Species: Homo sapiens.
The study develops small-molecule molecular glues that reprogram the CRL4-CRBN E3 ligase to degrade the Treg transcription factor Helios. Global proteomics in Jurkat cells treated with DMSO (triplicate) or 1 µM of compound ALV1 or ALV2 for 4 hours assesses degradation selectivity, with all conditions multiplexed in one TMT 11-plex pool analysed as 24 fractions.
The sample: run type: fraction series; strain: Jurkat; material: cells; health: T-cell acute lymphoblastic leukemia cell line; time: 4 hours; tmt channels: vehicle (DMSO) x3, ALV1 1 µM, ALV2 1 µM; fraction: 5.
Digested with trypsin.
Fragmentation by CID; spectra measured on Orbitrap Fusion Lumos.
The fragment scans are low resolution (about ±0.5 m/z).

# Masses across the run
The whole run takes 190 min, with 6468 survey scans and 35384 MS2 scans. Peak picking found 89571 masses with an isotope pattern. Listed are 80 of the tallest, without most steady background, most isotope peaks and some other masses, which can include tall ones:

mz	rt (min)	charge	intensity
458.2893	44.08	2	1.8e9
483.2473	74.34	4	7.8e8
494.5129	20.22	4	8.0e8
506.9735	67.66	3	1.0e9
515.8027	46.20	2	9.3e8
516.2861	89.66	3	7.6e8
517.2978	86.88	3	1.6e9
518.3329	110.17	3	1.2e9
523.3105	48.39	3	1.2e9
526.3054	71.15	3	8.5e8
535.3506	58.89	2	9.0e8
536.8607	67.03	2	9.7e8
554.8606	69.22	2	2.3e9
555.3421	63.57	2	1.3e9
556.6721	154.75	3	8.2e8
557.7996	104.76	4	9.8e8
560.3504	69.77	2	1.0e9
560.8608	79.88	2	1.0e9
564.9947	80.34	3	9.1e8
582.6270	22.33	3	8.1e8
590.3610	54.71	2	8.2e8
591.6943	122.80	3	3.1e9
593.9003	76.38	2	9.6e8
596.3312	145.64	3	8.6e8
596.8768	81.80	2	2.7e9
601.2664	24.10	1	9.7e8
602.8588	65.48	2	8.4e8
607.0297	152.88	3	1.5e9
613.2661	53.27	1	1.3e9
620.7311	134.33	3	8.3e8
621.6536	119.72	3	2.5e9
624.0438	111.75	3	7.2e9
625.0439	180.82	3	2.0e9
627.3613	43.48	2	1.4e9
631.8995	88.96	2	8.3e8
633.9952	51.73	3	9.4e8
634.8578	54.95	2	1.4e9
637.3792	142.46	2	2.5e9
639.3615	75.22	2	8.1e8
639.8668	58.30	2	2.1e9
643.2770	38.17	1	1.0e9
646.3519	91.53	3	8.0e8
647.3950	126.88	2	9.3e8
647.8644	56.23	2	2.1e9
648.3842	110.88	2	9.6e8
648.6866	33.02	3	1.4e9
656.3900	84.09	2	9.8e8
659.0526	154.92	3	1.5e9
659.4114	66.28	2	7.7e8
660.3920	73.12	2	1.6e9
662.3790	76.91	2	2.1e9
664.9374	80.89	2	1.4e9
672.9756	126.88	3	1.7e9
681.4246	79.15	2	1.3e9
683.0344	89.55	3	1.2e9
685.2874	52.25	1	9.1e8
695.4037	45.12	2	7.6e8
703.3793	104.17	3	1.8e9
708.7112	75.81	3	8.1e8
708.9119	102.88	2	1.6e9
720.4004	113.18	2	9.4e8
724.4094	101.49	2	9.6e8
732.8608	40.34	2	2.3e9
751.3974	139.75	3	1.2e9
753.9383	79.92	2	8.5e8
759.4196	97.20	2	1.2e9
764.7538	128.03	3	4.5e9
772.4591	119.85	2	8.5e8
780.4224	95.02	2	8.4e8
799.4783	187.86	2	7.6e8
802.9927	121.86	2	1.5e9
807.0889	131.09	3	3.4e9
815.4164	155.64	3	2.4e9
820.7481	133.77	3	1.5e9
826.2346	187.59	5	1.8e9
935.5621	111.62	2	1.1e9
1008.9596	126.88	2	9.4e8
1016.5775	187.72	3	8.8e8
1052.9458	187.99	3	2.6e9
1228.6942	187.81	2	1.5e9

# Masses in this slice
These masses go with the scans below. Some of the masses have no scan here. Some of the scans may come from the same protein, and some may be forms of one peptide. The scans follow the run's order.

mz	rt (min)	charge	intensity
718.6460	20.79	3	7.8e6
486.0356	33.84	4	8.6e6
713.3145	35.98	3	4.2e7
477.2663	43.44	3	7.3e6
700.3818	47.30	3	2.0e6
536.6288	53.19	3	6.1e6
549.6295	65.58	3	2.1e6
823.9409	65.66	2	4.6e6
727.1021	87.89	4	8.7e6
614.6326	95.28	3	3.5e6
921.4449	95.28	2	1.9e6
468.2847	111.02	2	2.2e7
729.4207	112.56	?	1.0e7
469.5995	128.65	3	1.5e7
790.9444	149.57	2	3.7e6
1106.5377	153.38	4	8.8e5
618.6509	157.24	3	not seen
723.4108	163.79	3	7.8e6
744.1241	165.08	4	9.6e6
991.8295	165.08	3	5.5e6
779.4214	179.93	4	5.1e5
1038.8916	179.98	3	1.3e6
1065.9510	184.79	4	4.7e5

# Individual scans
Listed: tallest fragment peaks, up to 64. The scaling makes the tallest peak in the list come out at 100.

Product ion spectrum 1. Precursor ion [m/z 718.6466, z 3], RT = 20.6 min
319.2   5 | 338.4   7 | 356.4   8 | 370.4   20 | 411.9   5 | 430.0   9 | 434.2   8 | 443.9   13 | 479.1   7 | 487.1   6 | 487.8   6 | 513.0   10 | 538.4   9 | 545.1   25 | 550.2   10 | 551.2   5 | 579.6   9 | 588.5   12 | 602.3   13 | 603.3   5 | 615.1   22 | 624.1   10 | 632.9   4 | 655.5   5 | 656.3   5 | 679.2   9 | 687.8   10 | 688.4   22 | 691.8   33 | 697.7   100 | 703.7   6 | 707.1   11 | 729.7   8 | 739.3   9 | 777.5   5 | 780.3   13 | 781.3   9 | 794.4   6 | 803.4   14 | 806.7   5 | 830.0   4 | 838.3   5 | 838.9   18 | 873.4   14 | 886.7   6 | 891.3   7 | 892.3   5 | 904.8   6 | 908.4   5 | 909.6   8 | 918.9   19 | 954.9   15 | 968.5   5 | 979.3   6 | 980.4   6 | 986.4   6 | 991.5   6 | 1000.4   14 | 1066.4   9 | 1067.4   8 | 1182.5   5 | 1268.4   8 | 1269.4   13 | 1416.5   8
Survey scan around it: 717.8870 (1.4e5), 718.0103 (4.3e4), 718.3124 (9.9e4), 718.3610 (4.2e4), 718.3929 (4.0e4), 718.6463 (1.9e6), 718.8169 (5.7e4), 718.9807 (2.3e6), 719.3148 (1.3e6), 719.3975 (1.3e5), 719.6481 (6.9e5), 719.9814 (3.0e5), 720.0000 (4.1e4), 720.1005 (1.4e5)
Top hit: [+229.1629]-GM[+15.9949]PAHFSDSAQTEAC[+57.0215]YH
Assignment confidence: confident
Source protein: Fermitin family homolog 3 (FERMT3, Q86UX7)
Peak labels:
m/z 319.2: y2 +YH
m/z 479.1: y3 +C[+57.0215]
m/z 550.2: y4 +A
m/z 679.2: y5 +E
m/z 780.3: y6 +T
m/z 908.4: y7 +Q
m/z 979.3: y8 +A
m/z 1066.4: y9 +S
m/z 1268.4: y11 +SD
m/z 434.2: b2 +[+229.1629]-GM[+15.9949]
m/z 602.3: b4 +PA
m/z 739.3: b5 +H
m/z 370.4: b5^2
m/z 443.9: b6^2 +F
m/z 487.1: b7^2 +S
m/z 545.1: b8^2 +D
m/z 588.5: b9^2 +S
m/z 624.1: b10^2 +A
m/z 687.8: b11^2 +Q
m/z 838.3: b14^2 +TEA
m/z 1000.4: b16^2 +C[+57.0215]Y
m/z 891.3: y7-NH3
m/z 551.2: y4 iso1
m/z 603.3: b4 iso1

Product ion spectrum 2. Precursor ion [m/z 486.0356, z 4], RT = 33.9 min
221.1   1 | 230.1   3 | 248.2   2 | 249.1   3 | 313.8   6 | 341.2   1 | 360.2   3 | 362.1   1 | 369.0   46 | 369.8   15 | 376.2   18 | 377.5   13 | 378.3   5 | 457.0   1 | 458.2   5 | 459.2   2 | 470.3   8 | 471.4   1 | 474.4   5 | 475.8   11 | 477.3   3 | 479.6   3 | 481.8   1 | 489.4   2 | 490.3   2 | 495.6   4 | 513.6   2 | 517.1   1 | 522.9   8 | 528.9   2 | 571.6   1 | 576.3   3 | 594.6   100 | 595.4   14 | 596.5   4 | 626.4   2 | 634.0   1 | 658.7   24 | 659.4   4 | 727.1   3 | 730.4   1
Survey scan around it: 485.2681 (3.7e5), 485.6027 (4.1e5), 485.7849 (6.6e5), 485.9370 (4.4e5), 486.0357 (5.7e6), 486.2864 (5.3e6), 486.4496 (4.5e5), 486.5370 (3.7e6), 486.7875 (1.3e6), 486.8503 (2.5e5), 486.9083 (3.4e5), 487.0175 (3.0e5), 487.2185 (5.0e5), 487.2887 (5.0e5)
Top hit: [+229.1629]-LDC[+57.0215]K[+229.1629]PDQHLK[+229.1629]
Assignment confidence: probable
Source protein: Zinc finger FYVE domain-containing protein 1 (ZFYVE1, Q9HBF4)
Peak labels:
m/z 376.2: y1 +K[+229.1629]
m/z 313.8: y3^2 +HL
m/z 458.2: b2 +[+229.1629]-LD
m/z 594.6: b6^2
m/z 658.7: b7^2 +Q
m/z 727.1: b8^2 +H
m/z 522.9: b9^3 +L
m/z 459.2: b2 iso1

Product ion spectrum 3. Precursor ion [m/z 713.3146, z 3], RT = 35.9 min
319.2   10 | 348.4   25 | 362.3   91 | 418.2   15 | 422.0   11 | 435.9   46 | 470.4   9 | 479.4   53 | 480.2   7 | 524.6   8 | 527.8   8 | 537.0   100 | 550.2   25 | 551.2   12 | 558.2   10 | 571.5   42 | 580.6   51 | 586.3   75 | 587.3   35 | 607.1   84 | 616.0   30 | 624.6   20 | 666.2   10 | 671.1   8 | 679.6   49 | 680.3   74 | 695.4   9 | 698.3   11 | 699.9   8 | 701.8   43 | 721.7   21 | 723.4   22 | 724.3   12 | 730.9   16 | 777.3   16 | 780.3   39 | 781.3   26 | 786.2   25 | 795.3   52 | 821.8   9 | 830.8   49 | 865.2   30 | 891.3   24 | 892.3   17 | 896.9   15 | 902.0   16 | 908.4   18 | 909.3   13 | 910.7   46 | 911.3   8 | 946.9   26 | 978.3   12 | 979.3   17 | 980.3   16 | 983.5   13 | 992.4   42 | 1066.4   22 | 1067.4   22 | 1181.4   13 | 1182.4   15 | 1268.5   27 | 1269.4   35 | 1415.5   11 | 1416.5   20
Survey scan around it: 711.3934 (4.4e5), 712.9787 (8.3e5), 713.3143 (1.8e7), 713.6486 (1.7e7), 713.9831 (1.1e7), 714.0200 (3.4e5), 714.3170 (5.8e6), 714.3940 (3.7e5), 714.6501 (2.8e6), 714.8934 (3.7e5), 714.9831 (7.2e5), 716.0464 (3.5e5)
Against scan 1, the neutral mass is about 16.00 Da lighter. The peaks in common include that scan's y2, y4, y6, y7, y8, y9 and y11. Moved by the same mass, divided by the ion's charge: that scan's b2 to 418.2, b4 to 586.3, b5 to 723.4, b5^2 to 362.3, b6^2 to 435.9.
Top hit: [+229.1629]-GMPAHFSDSAQTEAC[+57.0215]YH
Assignment confidence: confident
Source protein: Fermitin family homolog 3 (FERMT3, Q86UX7)
Peak labels:
m/z 319.2: y2 +YH
m/z 550.2: y4 +AC[+57.0215]
m/z 780.3: y6 +TE
m/z 908.4: y7 +Q
m/z 979.3: y8 +A
m/z 1066.4: y9 +S
m/z 1181.4: y10 +D
m/z 1268.5: y11 +S
m/z 1415.5: y12 +F
m/z 418.2: b2 +[+229.1629]-GM
m/z 586.3: b4 +PA
m/z 723.4: b5 +H
m/z 362.3: b5^2
m/z 435.9: b6^2 +F
m/z 479.4: b7^2 +S
m/z 537.0: b8^2 +D
m/z 580.6: b9^2 +S
m/z 616.0: b10^2 +A
m/z 679.6: b11^2 +Q
m/z 795.3: b13^2 +TE
m/z 830.8: b14^2 +A
m/z 910.7: b15^2 +C[+57.0215]
m/z 891.3: y7-NH3
m/z 524.6: y9-H2O^2
m/z 527.8: b8-H2O^2
m/z 821.8: b14-NH3^2 or b14-H2O^2
m/z 551.2: y4 iso1
m/z 587.3: b4 iso1
m/z 724.3: b5 iso1
m/z 892.3: y7-NH3 iso1
m/z 909.3: y7 iso1

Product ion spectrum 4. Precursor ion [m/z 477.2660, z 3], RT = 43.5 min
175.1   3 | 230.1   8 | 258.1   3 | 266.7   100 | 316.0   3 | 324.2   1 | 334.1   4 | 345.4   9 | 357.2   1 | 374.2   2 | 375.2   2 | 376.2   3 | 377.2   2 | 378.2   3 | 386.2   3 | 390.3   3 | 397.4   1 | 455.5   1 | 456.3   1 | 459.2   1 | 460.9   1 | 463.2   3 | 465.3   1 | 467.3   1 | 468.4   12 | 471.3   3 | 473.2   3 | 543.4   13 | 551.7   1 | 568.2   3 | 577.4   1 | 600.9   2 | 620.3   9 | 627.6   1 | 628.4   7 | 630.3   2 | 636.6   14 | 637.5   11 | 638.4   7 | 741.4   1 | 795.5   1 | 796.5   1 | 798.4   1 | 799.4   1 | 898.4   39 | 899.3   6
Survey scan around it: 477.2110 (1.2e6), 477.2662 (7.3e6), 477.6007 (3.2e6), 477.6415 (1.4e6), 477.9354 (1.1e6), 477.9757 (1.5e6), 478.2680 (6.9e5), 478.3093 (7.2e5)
Top hit: not identified

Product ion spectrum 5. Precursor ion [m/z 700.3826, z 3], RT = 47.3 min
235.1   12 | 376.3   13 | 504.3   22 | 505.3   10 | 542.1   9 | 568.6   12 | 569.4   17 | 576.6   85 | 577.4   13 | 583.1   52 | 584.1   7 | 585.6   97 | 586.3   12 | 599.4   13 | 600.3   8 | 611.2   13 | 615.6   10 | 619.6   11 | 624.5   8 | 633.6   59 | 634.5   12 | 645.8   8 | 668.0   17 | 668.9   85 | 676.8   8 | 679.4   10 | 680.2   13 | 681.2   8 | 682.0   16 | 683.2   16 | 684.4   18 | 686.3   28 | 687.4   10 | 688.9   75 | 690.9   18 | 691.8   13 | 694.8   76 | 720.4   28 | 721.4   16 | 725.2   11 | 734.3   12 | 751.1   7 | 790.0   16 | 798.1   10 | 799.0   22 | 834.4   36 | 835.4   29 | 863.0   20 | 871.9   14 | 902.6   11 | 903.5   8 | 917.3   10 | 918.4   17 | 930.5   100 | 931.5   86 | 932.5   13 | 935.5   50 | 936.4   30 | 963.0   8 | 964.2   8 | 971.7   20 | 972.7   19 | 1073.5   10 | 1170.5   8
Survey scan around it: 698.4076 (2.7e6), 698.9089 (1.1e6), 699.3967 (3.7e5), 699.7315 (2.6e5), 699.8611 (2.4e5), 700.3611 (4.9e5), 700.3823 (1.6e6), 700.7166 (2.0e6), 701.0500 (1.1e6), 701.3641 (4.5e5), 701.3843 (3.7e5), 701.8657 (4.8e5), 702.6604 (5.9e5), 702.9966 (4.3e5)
Top hit: [+229.1629]-QIQSPFPHTNSEQK[+229.1629]
Assignment confidence: confident
Source protein: Protein shisa-2 homolog (SHISA2, Q6UWI4)
Peak labels:
m/z 376.3: y1 +K[+229.1629]
m/z 504.3: y2 +Q
m/z 720.4: y4 +SE
m/z 834.4: y5 +N
m/z 935.5: y6 +T
m/z 585.6: y8^2 +PH
m/z 751.1: y11^2 +SPF
m/z 599.4: b3 +[+229.1629]-QIQ
m/z 686.3: b4 +S
m/z 930.5: b6 +PF
m/z 583.1: b8^2 +PH
m/z 633.6: b9^2 +T
m/z 690.9: b10^2 +N
m/z 918.4: y6-NH3
m/z 624.5: b9-H2O^2
m/z 505.3: y2 iso1
m/z 687.4: b4 iso1
m/z 721.4: y4 iso1
m/z 936.4: y6 iso1

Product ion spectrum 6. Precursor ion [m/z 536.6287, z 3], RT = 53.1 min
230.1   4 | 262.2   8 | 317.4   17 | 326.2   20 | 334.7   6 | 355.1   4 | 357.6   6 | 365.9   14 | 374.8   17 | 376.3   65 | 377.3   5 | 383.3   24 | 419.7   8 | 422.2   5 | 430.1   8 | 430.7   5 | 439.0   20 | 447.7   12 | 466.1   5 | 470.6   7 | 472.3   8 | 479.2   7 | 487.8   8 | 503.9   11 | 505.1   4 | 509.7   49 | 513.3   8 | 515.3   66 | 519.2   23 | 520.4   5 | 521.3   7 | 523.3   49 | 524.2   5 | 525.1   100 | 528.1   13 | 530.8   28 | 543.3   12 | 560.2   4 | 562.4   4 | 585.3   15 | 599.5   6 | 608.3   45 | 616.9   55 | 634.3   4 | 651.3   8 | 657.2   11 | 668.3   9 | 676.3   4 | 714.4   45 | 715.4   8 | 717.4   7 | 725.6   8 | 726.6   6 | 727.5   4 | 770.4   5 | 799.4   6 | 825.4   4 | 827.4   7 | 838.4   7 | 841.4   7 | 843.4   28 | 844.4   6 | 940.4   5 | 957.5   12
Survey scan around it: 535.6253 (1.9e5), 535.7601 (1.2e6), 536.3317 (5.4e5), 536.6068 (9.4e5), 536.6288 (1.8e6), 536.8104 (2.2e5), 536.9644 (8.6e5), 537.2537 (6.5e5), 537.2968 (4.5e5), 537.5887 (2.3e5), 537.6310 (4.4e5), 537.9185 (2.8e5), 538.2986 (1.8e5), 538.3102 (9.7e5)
Top hit: [+229.1629]-LELEENQM[+15.9949]K[+229.1629]
Assignment confidence: confident
Source protein: ATP-binding cassette sub-family F member 2 (ABCF2, Q9UG63)
Peak labels:
m/z 376.3: y1 +K[+229.1629]
m/z 523.3: y2 +M[+15.9949]
m/z 651.3: y3 +Q
m/z 326.2: y3^2
m/z 383.3: y4^2 +N
m/z 447.7: y5^2 +E
m/z 472.3: b2 +[+229.1629]-LE
m/z 585.3: b3 +L
m/z 714.4: b4 +E
m/z 843.4: b5 +E
m/z 422.2: b5^2
m/z 957.5: b6 +N
m/z 479.2: b6^2
m/z 543.3: b7^2 +Q
m/z 616.9: b8^2 +M[+15.9949]
m/z 634.3: y3-NH3
m/z 825.4: b5-H2O
m/z 940.4: b6-NH3
m/z 530.8: p-H2O^3
m/z 377.3: y1 iso1
m/z 524.2: y2 iso1
m/z 715.4: b4 iso1
m/z 844.4: b5 iso1

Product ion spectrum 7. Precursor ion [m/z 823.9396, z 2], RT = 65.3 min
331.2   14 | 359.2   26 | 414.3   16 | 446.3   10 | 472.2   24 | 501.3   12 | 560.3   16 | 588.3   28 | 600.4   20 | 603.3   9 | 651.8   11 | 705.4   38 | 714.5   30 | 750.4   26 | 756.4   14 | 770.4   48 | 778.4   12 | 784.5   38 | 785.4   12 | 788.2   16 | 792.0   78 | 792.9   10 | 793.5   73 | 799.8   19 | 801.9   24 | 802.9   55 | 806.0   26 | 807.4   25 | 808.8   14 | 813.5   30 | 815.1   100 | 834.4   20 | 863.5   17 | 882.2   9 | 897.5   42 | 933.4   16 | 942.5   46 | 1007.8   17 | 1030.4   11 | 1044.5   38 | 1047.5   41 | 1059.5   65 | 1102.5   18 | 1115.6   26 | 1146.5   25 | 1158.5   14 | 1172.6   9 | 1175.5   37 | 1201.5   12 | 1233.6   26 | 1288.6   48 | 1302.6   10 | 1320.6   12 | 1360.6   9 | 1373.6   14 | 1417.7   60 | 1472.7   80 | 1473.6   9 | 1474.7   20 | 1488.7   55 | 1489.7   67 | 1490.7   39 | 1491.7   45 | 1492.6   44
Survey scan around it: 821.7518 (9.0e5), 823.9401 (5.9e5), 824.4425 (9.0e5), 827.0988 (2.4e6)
Top hit: [+229.1629]-ELQNVEC[+57.0215]VTAVR
Assignment confidence: confident
Source protein: Probable E3 ubiquitin-protein ligase HECTD4 (HECTD4, Q9Y4D8)
Peak labels:
m/z 446.3: y4
m/z 705.4: y6 +C[+57.0215]V
m/z 834.4: y7 +E
m/z 933.4: y8 +V
m/z 1047.5: y9 +N
m/z 1175.5: y10 +Q
m/z 588.3: y10^2
m/z 1288.6: y11 +L
m/z 359.2: b1 +[+229.1629]-E
m/z 472.2: b2 +L
m/z 600.4: b3 +Q
m/z 714.5: b4 +N
m/z 813.5: b5 +V
m/z 942.5: b6 +E
m/z 1102.5: b7 +C[+57.0215]
m/z 1201.5: b8 +V
m/z 1302.6: b9 +T
m/z 1373.6: b10 +A
m/z 1472.7: b11 +V
m/z 1158.5: y10-NH3
m/z 331.2: a1
m/z 815.1: p-H2O^2
m/z 1473.6: b11 iso1

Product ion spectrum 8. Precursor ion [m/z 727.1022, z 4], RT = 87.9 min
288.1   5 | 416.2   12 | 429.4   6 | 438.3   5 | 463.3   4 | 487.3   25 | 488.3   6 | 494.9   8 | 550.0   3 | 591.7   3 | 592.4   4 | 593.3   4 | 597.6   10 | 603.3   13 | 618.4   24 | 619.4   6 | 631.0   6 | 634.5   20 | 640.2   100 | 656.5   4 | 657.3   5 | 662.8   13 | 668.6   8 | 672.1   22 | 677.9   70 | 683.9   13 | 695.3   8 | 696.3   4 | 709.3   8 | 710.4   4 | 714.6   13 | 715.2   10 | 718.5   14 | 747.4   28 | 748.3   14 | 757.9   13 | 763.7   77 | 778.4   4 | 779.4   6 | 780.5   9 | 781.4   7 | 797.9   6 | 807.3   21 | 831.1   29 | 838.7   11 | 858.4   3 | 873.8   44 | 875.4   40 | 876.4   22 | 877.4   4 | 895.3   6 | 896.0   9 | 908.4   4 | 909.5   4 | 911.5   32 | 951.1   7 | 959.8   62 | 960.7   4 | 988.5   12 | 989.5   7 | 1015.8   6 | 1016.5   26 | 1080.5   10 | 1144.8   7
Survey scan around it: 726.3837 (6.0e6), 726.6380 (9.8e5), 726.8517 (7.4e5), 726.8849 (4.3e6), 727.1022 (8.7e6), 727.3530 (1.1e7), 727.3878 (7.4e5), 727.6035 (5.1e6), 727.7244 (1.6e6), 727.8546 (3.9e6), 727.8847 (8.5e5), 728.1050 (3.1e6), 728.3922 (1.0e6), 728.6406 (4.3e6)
Top hit: [+229.1629]-HEISPGHDGTWNDNQLQEMAQLR
Assignment confidence: confident
Source protein: Autophagy-related protein 16-1 (ATG16L1, Q676U5)
Peak labels:
m/z 288.1: y2 +LR
m/z 416.2: y3 +Q
m/z 487.3: y4 +A
m/z 618.4: y5 +M
m/z 747.4: y6 +E
m/z 875.4: y7 +Q
m/z 438.3: y7^2
m/z 988.5: y8 +L
m/z 838.7: b13^2
m/z 895.3: b14^2 +N
m/z 597.6: b14^3
m/z 640.2: b15^3 +Q
m/z 1016.5: b16^2 +L
m/z 677.9: b16^3
m/z 763.7: b18^3 +QE
m/z 807.3: b19^3 +M
m/z 831.1: b20^3 +A
m/z 911.5: b22^3 +QL
m/z 858.4: y7-NH3
m/z 873.8: y14^2 or b21^3
m/z 959.8: b15^2 or y16^2
m/z 488.3: y4 iso1
m/z 619.4: y5 iso1
m/z 748.3: y6 iso1
m/z 876.4: y7 iso1
m/z 989.5: y8 iso1

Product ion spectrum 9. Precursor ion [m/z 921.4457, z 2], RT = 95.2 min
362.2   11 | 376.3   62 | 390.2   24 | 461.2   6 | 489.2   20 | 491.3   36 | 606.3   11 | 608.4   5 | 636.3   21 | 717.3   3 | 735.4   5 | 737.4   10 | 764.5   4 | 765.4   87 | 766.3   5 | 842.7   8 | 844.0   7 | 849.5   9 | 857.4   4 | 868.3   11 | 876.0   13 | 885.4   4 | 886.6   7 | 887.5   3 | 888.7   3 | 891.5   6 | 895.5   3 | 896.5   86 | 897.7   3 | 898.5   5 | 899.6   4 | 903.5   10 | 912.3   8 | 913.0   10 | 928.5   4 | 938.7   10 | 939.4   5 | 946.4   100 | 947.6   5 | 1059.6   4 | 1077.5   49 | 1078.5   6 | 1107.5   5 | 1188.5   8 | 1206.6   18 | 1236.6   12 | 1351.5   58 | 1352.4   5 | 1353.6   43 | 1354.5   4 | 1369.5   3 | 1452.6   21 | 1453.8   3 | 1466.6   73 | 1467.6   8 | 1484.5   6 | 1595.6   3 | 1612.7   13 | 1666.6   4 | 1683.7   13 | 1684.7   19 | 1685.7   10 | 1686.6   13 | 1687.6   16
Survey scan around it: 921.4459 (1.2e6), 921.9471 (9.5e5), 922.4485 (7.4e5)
Top hit: [+229.1629]-C[+57.0215]VFEMPNEN[+0.9840]DK[+229.1629]
Assignment confidence: confident
Source protein: Vesicle-associated membrane protein-associated protein A (VAPA, Q9P0L0)
Peak labels:
m/z 376.3: y1 +K[+229.1629]
m/z 491.3: y2 +D
m/z 606.3: y3 +N[+0.9840]
m/z 735.4: y4 +E
m/z 849.5: y5 +N
m/z 946.4: y6 +P
m/z 1077.5: y7 +M
m/z 1206.6: y8 +E
m/z 1353.6: y9 +F
m/z 1452.6: y10 +V
m/z 390.2: b1 +[+229.1629]-C[+57.0215]
m/z 489.2: b2 +V
m/z 636.3: b3 +F
m/z 765.4: b4 +E
m/z 896.5: b5 +M
m/z 1107.5: b7 +PN
m/z 1236.6: b8 +E
m/z 1351.5: b9 +N[+0.9840]
m/z 1466.6: b10 +D
m/z 717.3: y4-H2O
m/z 928.5: y6-H2O
m/z 1059.6: y7-H2O
m/z 1188.5: y8-H2O
m/z 362.2: a1
m/z 461.2: a2
m/z 608.4: a3
m/z 737.4: a4
m/z 912.3: p-H2O^2
m/z 766.3: b4 iso1
m/z 1078.5: y7 iso1
m/z 1352.4: b9 iso1
m/z 1354.5: y9 iso1
m/z 1453.8: y10 iso1
m/z 1467.6: b10 iso1

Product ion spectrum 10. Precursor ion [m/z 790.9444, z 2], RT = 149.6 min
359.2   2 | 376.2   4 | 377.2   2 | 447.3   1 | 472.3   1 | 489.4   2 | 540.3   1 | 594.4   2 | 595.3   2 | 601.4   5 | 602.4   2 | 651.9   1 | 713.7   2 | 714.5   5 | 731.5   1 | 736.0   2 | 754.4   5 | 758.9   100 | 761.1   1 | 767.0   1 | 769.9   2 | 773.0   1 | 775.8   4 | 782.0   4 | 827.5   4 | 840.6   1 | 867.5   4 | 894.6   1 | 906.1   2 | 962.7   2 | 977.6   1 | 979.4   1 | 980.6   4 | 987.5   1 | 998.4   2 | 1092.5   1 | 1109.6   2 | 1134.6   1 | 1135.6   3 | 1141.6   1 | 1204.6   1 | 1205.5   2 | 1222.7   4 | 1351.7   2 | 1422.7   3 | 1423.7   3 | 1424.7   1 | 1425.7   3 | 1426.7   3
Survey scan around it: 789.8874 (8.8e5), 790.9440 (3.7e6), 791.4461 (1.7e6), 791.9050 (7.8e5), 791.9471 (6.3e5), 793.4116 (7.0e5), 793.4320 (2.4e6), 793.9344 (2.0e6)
Top hit: [+229.1629]-ELELLC[+57.0215]SMK[+229.1629]
Assignment confidence: confident
Source protein: Probable E3 ubiquitin-protein ligase HECTD4 (HECTD4, Q9Y4D8)
Peak labels:
m/z 376.2: y1 +K[+229.1629]
m/z 594.4: y3 +SM
m/z 754.4: y4 +C[+57.0215]
m/z 867.5: y5 +L
m/z 980.6: y6 +L
m/z 1109.6: y7 +E
m/z 1222.7: y8 +L
m/z 601.4: b3 +[+229.1629]-ELE
m/z 714.5: b4 +L
m/z 827.5: b5 +L
m/z 987.5: b6 +C[+57.0215]
m/z 1205.5: b8 +SM
m/z 782.0: p-H2O^2
m/z 602.4: b3 iso1

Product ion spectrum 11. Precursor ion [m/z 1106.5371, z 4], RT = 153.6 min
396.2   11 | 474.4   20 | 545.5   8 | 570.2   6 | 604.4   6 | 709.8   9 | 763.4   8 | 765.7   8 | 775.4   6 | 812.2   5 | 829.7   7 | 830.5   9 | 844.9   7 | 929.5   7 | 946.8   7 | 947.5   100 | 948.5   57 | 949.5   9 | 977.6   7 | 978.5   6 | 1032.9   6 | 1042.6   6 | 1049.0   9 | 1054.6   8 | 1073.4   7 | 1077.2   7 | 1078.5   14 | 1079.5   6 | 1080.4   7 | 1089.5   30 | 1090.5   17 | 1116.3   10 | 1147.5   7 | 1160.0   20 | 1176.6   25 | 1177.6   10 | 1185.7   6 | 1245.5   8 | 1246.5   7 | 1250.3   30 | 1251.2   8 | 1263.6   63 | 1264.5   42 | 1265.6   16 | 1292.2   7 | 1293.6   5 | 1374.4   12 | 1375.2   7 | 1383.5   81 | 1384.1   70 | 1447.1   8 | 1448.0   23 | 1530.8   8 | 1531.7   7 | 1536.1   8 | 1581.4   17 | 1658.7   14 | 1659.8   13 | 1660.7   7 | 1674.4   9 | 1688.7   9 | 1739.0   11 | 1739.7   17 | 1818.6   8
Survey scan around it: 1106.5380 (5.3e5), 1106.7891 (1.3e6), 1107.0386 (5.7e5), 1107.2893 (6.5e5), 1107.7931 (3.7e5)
Top hit: [+229.1629]-NQMGDSNISSPGLQPSTQLSNLGSTETLEEMPSGSQDK[+229.1629]
Assignment confidence: probable
Source protein: mRNA-decapping enzyme 1A (DCP1A, Q9NPI6)
Peak labels:
m/z 763.4: y5
m/z 947.5: y7 +PS
m/z 474.4: y7^2
m/z 1078.5: y8 +M
m/z 604.4: y9^2 +E
m/z 1383.5: y24^2
m/z 1447.1: y25^2 +Q
m/z 775.4: b5
m/z 1089.5: b8 +SNI
m/z 545.5: b8^2
m/z 1263.6: b10 +SS
m/z 1530.8: b13 +PGL
m/z 1658.7: b14 +Q
m/z 1250.3: b22^2
m/z 1739.0: b31^2
m/z 929.5: y7-H2O
m/z 1245.5: b10-H2O
m/z 1176.6: b9 or y20^2
m/z 948.5: y7 iso1
m/z 1079.5: y8 iso1
m/z 1090.5: b8 iso1
m/z 1264.5: b10 iso1
m/z 1531.7: b13 iso1
m/z 1659.8: b14 iso1

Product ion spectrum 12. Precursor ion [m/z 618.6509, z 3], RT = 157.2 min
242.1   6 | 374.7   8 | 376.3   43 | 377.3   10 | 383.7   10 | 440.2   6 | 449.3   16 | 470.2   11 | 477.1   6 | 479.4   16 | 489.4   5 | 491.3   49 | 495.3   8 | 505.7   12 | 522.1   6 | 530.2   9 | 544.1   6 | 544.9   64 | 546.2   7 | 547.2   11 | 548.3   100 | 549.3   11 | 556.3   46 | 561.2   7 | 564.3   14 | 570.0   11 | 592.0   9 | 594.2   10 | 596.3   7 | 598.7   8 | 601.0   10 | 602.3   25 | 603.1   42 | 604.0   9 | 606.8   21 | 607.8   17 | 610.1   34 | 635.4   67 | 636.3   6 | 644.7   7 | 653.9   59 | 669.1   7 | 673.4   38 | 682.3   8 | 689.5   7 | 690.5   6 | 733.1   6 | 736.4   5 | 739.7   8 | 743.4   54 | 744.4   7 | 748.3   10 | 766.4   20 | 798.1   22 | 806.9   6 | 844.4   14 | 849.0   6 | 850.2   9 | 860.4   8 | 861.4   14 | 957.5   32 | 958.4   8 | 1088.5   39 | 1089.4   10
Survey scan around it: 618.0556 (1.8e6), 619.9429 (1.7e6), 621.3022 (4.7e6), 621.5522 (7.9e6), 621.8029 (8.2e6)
Top hit: LQQELMTLMMSGDK[+229.1629]
Assignment confidence: confident
Source protein: Ubiquitin-conjugating enzyme E2 C (UBE2C, O00762)
Peak labels:
m/z 376.3: y1 +K[+229.1629]
m/z 491.3: y2 +D
m/z 548.3: y3 +G
m/z 635.4: y4 +S
m/z 766.4: y5 +M
m/z 383.7: y5^2
m/z 449.3: y6^2 +M
m/z 505.7: y7^2 +L
m/z 556.3: y8^2 +T
m/z 806.9: y12^2
m/z 242.1: b2 +LQ
m/z 743.4: b6
m/z 844.4: b7 +T
m/z 957.5: b8 +L
m/z 479.4: b8^2
m/z 1088.5: b9 +M
m/z 544.9: b9^2
m/z 610.1: b10^2 +M
m/z 653.9: b11^2 +S
m/z 682.3: b12^2 +G
m/z 530.2: y3-H2O
m/z 748.3: y5-H2O
m/z 798.1: y12-H2O^2
m/z 644.7: b11-H2O^2
m/z 673.4: b12-H2O^2
m/z 377.3: y1 iso1
m/z 549.3: y3 iso1
m/z 636.3: y4 iso1
m/z 744.4: b6 iso1
m/z 958.4: b8 iso1
m/z 1089.4: b9 iso1

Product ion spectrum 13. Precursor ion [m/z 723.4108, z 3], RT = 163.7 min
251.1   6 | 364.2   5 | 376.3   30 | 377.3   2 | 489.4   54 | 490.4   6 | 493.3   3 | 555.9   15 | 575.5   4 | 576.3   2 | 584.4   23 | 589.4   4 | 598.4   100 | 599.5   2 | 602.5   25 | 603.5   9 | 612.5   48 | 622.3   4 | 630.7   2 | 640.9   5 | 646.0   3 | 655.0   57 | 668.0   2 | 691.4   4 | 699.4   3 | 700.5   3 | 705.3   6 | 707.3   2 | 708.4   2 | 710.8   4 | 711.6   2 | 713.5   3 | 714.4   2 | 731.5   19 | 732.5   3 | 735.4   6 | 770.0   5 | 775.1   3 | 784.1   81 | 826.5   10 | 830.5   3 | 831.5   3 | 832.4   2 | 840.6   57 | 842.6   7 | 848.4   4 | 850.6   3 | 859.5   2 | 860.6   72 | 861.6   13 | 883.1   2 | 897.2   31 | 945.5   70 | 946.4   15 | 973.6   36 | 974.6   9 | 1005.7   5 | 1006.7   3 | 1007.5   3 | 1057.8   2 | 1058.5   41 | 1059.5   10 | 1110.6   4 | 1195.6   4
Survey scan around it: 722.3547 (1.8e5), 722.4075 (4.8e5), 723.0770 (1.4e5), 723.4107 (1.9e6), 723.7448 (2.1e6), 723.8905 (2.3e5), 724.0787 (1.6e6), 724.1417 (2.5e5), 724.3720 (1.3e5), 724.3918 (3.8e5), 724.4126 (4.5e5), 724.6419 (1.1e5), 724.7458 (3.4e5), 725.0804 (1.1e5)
Top hit: [+229.1629]-LNQNMDLHIEEILK[+229.1629]
Assignment confidence: confident
Source protein: Centromere-associated protein E (CENPE, Q02224)
Peak labels:
m/z 376.3: y1 +K[+229.1629]
m/z 489.4: y2 +L
m/z 602.5: y3 +I
m/z 731.5: y4 +E
m/z 860.6: y5 +E
m/z 973.6: y6 +I
m/z 1110.6: y7 +H
m/z 555.9: y7^2
m/z 612.5: y8^2 +L
m/z 735.4: y10^2 +MD
m/z 699.4: b4
m/z 830.5: b5 +M
m/z 945.5: b6 +D
m/z 1058.5: b7 +L
m/z 1195.6: b8 +H
m/z 598.4: b8^2
m/z 655.0: b9^2 +I
m/z 784.1: b11^2 +EE
m/z 840.6: b12^2 +I
m/z 897.2: b13^2 +L
m/z 584.4: y3-H2O
m/z 713.5: y4-H2O
m/z 842.6: y5-H2O
m/z 377.3: y1 iso1
m/z 490.4: y2 iso1
m/z 603.5: y3 iso1
m/z 732.5: y4 iso1
m/z 861.6: y5 iso1
m/z 946.4: b6 iso1
m/z 974.6: y6 iso1
m/z 1059.5: b7 iso1

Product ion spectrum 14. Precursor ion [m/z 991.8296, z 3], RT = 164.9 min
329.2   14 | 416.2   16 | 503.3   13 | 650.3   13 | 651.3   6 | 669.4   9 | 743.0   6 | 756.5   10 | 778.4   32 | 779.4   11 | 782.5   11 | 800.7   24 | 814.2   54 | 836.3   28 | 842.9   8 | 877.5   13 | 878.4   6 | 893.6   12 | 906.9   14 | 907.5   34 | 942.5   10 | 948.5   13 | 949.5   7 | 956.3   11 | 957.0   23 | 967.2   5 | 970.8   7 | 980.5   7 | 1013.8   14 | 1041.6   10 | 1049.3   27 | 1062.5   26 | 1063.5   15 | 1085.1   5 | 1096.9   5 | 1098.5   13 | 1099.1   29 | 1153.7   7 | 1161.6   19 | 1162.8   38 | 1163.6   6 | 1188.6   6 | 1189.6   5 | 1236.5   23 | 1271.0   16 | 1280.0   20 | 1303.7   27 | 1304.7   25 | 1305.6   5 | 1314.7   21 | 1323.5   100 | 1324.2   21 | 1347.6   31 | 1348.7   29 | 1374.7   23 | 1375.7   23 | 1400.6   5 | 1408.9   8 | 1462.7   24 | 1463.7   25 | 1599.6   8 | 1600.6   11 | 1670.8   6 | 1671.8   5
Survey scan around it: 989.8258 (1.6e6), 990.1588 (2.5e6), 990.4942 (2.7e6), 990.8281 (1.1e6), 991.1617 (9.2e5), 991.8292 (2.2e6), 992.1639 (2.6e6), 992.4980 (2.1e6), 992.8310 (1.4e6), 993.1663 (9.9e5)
Top hit: [+229.1629]-VPATALC[+57.0215]VFDAHDGEVNAVQFSPGSR
Assignment confidence: confident
Source protein: Autophagy-related protein 16-1 (ATG16L1, Q676U5)
Peak labels:
m/z 416.2: y4
m/z 503.3: y5 +S
m/z 650.3: y6 +F
m/z 778.4: y7 +Q
m/z 877.5: y8 +V
m/z 948.5: y9 +A
m/z 1062.5: y10 +N
m/z 1161.6: y11 +V
m/z 1347.6: y13 +GE
m/z 1462.7: y14 +D
m/z 1599.6: y15 +H
m/z 800.7: y15^2
m/z 1670.8: y16 +A
m/z 836.3: y16^2
m/z 893.6: y17^2 +D
m/z 967.2: y18^2 +F
m/z 1096.9: y20^2 +C[+57.0215]V
m/z 1323.5: y25^2
m/z 329.2: b1 +[+229.1629]-V
m/z 669.4: b5
m/z 782.5: b6 +L
m/z 942.5: b7 +C[+57.0215]
m/z 1041.6: b8 +V
m/z 1303.7: b10 +FD
m/z 1374.7: b11 +A
m/z 756.5: b12^2 +H
m/z 814.2: b13^2 +D
m/z 842.9: b14^2 +G
m/z 906.9: b15^2 +E
m/z 957.0: b16^2 +V
m/z 1013.8: b17^2 +N
m/z 1049.3: b18^2 +A
m/z 1098.5: b19^2 +V
m/z 1162.8: b20^2 +Q
m/z 1236.5: b21^2 +F
m/z 1280.0: b22^2 +S
m/z 651.3: y6 iso1
m/z 779.4: y7 iso1
m/z 878.4: y8 iso1
m/z 949.5: y9 iso1
m/z 1063.5: y10 iso1
m/z 1304.7: b10 iso1
m/z 1348.7: y13 iso1
m/z 1375.7: b11 iso1
m/z 1463.7: y14 iso1
m/z 1671.8: y16 iso1

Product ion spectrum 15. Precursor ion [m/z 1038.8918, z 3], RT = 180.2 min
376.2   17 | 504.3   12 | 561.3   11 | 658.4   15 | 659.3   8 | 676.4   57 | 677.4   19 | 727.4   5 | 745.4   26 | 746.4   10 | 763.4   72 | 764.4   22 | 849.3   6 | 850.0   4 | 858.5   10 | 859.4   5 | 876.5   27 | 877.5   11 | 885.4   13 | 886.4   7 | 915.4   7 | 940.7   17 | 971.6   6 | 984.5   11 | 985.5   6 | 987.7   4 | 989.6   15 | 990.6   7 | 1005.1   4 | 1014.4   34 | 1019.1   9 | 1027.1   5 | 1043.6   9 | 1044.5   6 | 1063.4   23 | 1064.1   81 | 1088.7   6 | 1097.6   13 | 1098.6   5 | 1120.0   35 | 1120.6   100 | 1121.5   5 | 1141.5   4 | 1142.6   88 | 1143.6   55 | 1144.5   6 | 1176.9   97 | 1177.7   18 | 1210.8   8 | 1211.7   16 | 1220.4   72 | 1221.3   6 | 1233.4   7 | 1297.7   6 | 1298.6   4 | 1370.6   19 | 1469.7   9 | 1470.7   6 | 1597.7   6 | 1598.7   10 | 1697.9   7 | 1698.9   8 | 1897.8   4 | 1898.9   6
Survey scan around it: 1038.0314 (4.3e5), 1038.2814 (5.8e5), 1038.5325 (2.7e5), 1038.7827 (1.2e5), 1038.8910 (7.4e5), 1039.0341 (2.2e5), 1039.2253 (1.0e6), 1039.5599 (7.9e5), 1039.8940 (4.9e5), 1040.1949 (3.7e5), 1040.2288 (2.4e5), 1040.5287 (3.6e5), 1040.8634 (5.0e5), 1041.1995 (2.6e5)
Top hit: [+229.1629]-AQQETQQVPTEEVSLEVLLSN[+0.9840]GQK[+229.1629]
Assignment confidence: confident
Source protein: Sorting nexin-17 (SNX17, Q15036)
Peak labels:
m/z 376.2: y1 +K[+229.1629]
m/z 504.3: y2 +Q
m/z 561.3: y3 +G
m/z 676.4: y4 +N[+0.9840]
m/z 763.4: y5 +S
m/z 876.5: y6 +L
m/z 989.6: y7 +L
m/z 1088.7: y8 +V
m/z 915.4: b6
m/z 1043.6: b7 +Q
m/z 1142.6: b8 +V
m/z 1469.7: b11 +PTE
m/z 1598.7: b12 +E
m/z 1697.9: b13 +V
m/z 849.3: b13^2
m/z 1897.8: b15 +SL
m/z 1014.4: b16^2 +E
m/z 1063.4: b17^2 +V
m/z 1120.0: b18^2 +L
m/z 1176.9: b19^2 +L
m/z 1220.4: b20^2 +S
m/z 1370.6: b23^2 +N[+0.9840]GQ
m/z 745.4: y5-H2O
m/z 858.5: y6-H2O
m/z 971.6: y7-H2O
m/z 940.7: b15-H2O^2
m/z 1005.1: b16-H2O^2
m/z 658.4: y4-H2O or a4
m/z 677.4: y4 iso1
m/z 764.4: y5 iso1
m/z 877.5: y6 iso1
m/z 990.6: y7 iso1
m/z 1044.5: b7 iso1
m/z 1143.6: b8 iso1
m/z 1470.7: b11 iso1
m/z 1698.9: b13 iso1

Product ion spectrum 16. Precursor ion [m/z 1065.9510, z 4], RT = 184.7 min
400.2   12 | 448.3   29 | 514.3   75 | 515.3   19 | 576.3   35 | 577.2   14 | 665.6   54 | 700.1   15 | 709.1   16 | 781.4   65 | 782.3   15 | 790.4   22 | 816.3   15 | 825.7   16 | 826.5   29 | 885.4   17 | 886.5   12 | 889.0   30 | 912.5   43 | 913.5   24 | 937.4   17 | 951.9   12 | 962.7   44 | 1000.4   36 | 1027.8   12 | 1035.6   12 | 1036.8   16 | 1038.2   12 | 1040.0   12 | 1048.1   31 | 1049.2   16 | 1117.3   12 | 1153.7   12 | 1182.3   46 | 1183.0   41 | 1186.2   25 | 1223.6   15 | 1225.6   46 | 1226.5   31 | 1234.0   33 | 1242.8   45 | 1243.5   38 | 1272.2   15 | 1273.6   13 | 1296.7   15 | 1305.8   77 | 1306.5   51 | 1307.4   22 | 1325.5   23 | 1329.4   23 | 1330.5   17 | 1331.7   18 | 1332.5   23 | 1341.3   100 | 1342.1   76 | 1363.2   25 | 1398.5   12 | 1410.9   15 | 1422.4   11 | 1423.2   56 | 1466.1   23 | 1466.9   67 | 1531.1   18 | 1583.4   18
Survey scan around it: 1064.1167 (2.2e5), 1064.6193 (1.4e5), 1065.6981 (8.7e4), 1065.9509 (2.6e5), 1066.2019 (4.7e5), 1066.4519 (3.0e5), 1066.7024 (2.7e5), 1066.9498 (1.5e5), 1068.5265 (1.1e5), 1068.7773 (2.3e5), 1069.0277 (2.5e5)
Top hit: [+229.1629]-GLNPGLMC[+57.0215]QESYAC[+57.0215]SGTDEAIFEC[+57.0215]DEC[+57.0215]C[+57.0215]SLQC[+57.0215]LR selected as M+1
Assignment confidence: probable
Source protein: Zinc finger FYVE domain-containing protein 1 (ZFYVE1, Q9HBF4)
Peak labels:
m/z 448.3: y3 +C[+57.0215]LR
m/z 576.3: y4 +Q
m/z 889.0: y13^2
m/z 1153.7: y18^2
m/z 1182.3: y19^2 +G
m/z 1305.8: y21^2 +C[+57.0215]S
m/z 1341.3: y22^2 +A
m/z 1466.1: y24^2 +SY
m/z 400.2: b2 +[+229.1629]-GL
m/z 514.3: b3 +N
m/z 781.4: b6 +PGL
m/z 912.5: b7 +M
m/z 1186.2: b20^2
m/z 1242.8: b21^2 +I
m/z 1296.7: y21-H2O^2
m/z 1225.6: y20^2 or y9
m/z 515.3: b3 iso1
m/z 577.2: y4 iso1
m/z 782.3: b6 iso1
m/z 913.5: b7 iso1

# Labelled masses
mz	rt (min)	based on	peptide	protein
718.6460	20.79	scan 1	[+229.1629]-GM[+15.9949]PAHFSDSAQTEAC[+57.0215]YH	FERMT3
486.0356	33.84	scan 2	[+229.1629]-LDC[+57.0215]K[+229.1629]PDQHLK[+229.1629]	ZFYVE1
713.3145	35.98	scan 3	[+229.1629]-GMPAHFSDSAQTEAC[+57.0215]YH	FERMT3
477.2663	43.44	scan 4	not assigned	-
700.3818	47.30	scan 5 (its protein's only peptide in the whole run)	[+229.1629]-QIQSPFPHTNSEQK[+229.1629]	SHISA2 (rests on one peptide)
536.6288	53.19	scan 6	[+229.1629]-LELEENQM[+15.9949]K[+229.1629]	ABCF2
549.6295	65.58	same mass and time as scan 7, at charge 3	[+229.1629]-ELQNVEC[+57.0215]VTAVR	HECTD4
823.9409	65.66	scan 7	[+229.1629]-ELQNVEC[+57.0215]VTAVR	HECTD4
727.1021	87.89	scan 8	[+229.1629]-HEISPGHDGTWNDNQLQEMAQLR	ATG16L1
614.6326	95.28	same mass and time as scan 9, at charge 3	[+229.1629]-C[+57.0215]VFEMPNEN[+0.9840]DK[+229.1629]	VAPA
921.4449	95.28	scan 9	[+229.1629]-C[+57.0215]VFEMPNEN[+0.9840]DK[+229.1629]	VAPA
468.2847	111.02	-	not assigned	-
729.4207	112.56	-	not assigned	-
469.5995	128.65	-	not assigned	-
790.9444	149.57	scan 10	[+229.1629]-ELELLC[+57.0215]SMK[+229.1629]	HECTD4
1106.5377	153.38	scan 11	[+229.1629]-NQMGDSNISSPGLQPSTQLSNLGSTETLEEMPSGSQDK[+229.1629]	DCP1A
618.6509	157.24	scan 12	LQQELMTLMMSGDK[+229.1629]	UBE2C
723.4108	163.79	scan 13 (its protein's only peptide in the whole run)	[+229.1629]-LNQNMDLHIEEILK[+229.1629]	CENPE (rests on one peptide)
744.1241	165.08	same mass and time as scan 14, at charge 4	[+229.1629]-VPATALC[+57.0215]VFDAHDGEVNAVQFSPGSR	ATG16L1
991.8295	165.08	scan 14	[+229.1629]-VPATALC[+57.0215]VFDAHDGEVNAVQFSPGSR	ATG16L1
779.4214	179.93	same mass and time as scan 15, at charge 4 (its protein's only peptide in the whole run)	[+229.1629]-AQQETQQVPTEEVSLEVLLSN[+0.9840]GQK[+229.1629]	SNX17 (rests on one peptide)
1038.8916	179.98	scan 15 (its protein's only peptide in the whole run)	[+229.1629]-AQQETQQVPTEEVSLEVLLSN[+0.9840]GQK[+229.1629]	SNX17 (rests on one peptide)
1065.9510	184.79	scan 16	[+229.1629]-GLNPGLMC[+57.0215]QESYAC[+57.0215]SGTDEAIFEC[+57.0215]DEC[+57.0215]C[+57.0215]SLQC[+57.0215]LR selected as M+1	ZFYVE1

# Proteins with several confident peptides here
- Scans 2 and 16: 2 peptides of Zinc finger FYVE domain-containing protein 1 (ZFYVE1, Q9HBF4). These scans cover residues 11-44 and 172-181 of its 777 residues.
- Scans 7 and 10: 2 peptides of Probable E3 ubiquitin-protein ligase HECTD4 (HECTD4, Q9Y4D8). These scans cover residues 999-1007 and 3830-3841 of its 3996 residues.
- Scans 8 and 14: 2 peptides of Autophagy-related protein 16-1 (ATG16L1, Q676U5). These scans cover residues 67-89 and 310-335 of its 607 residues.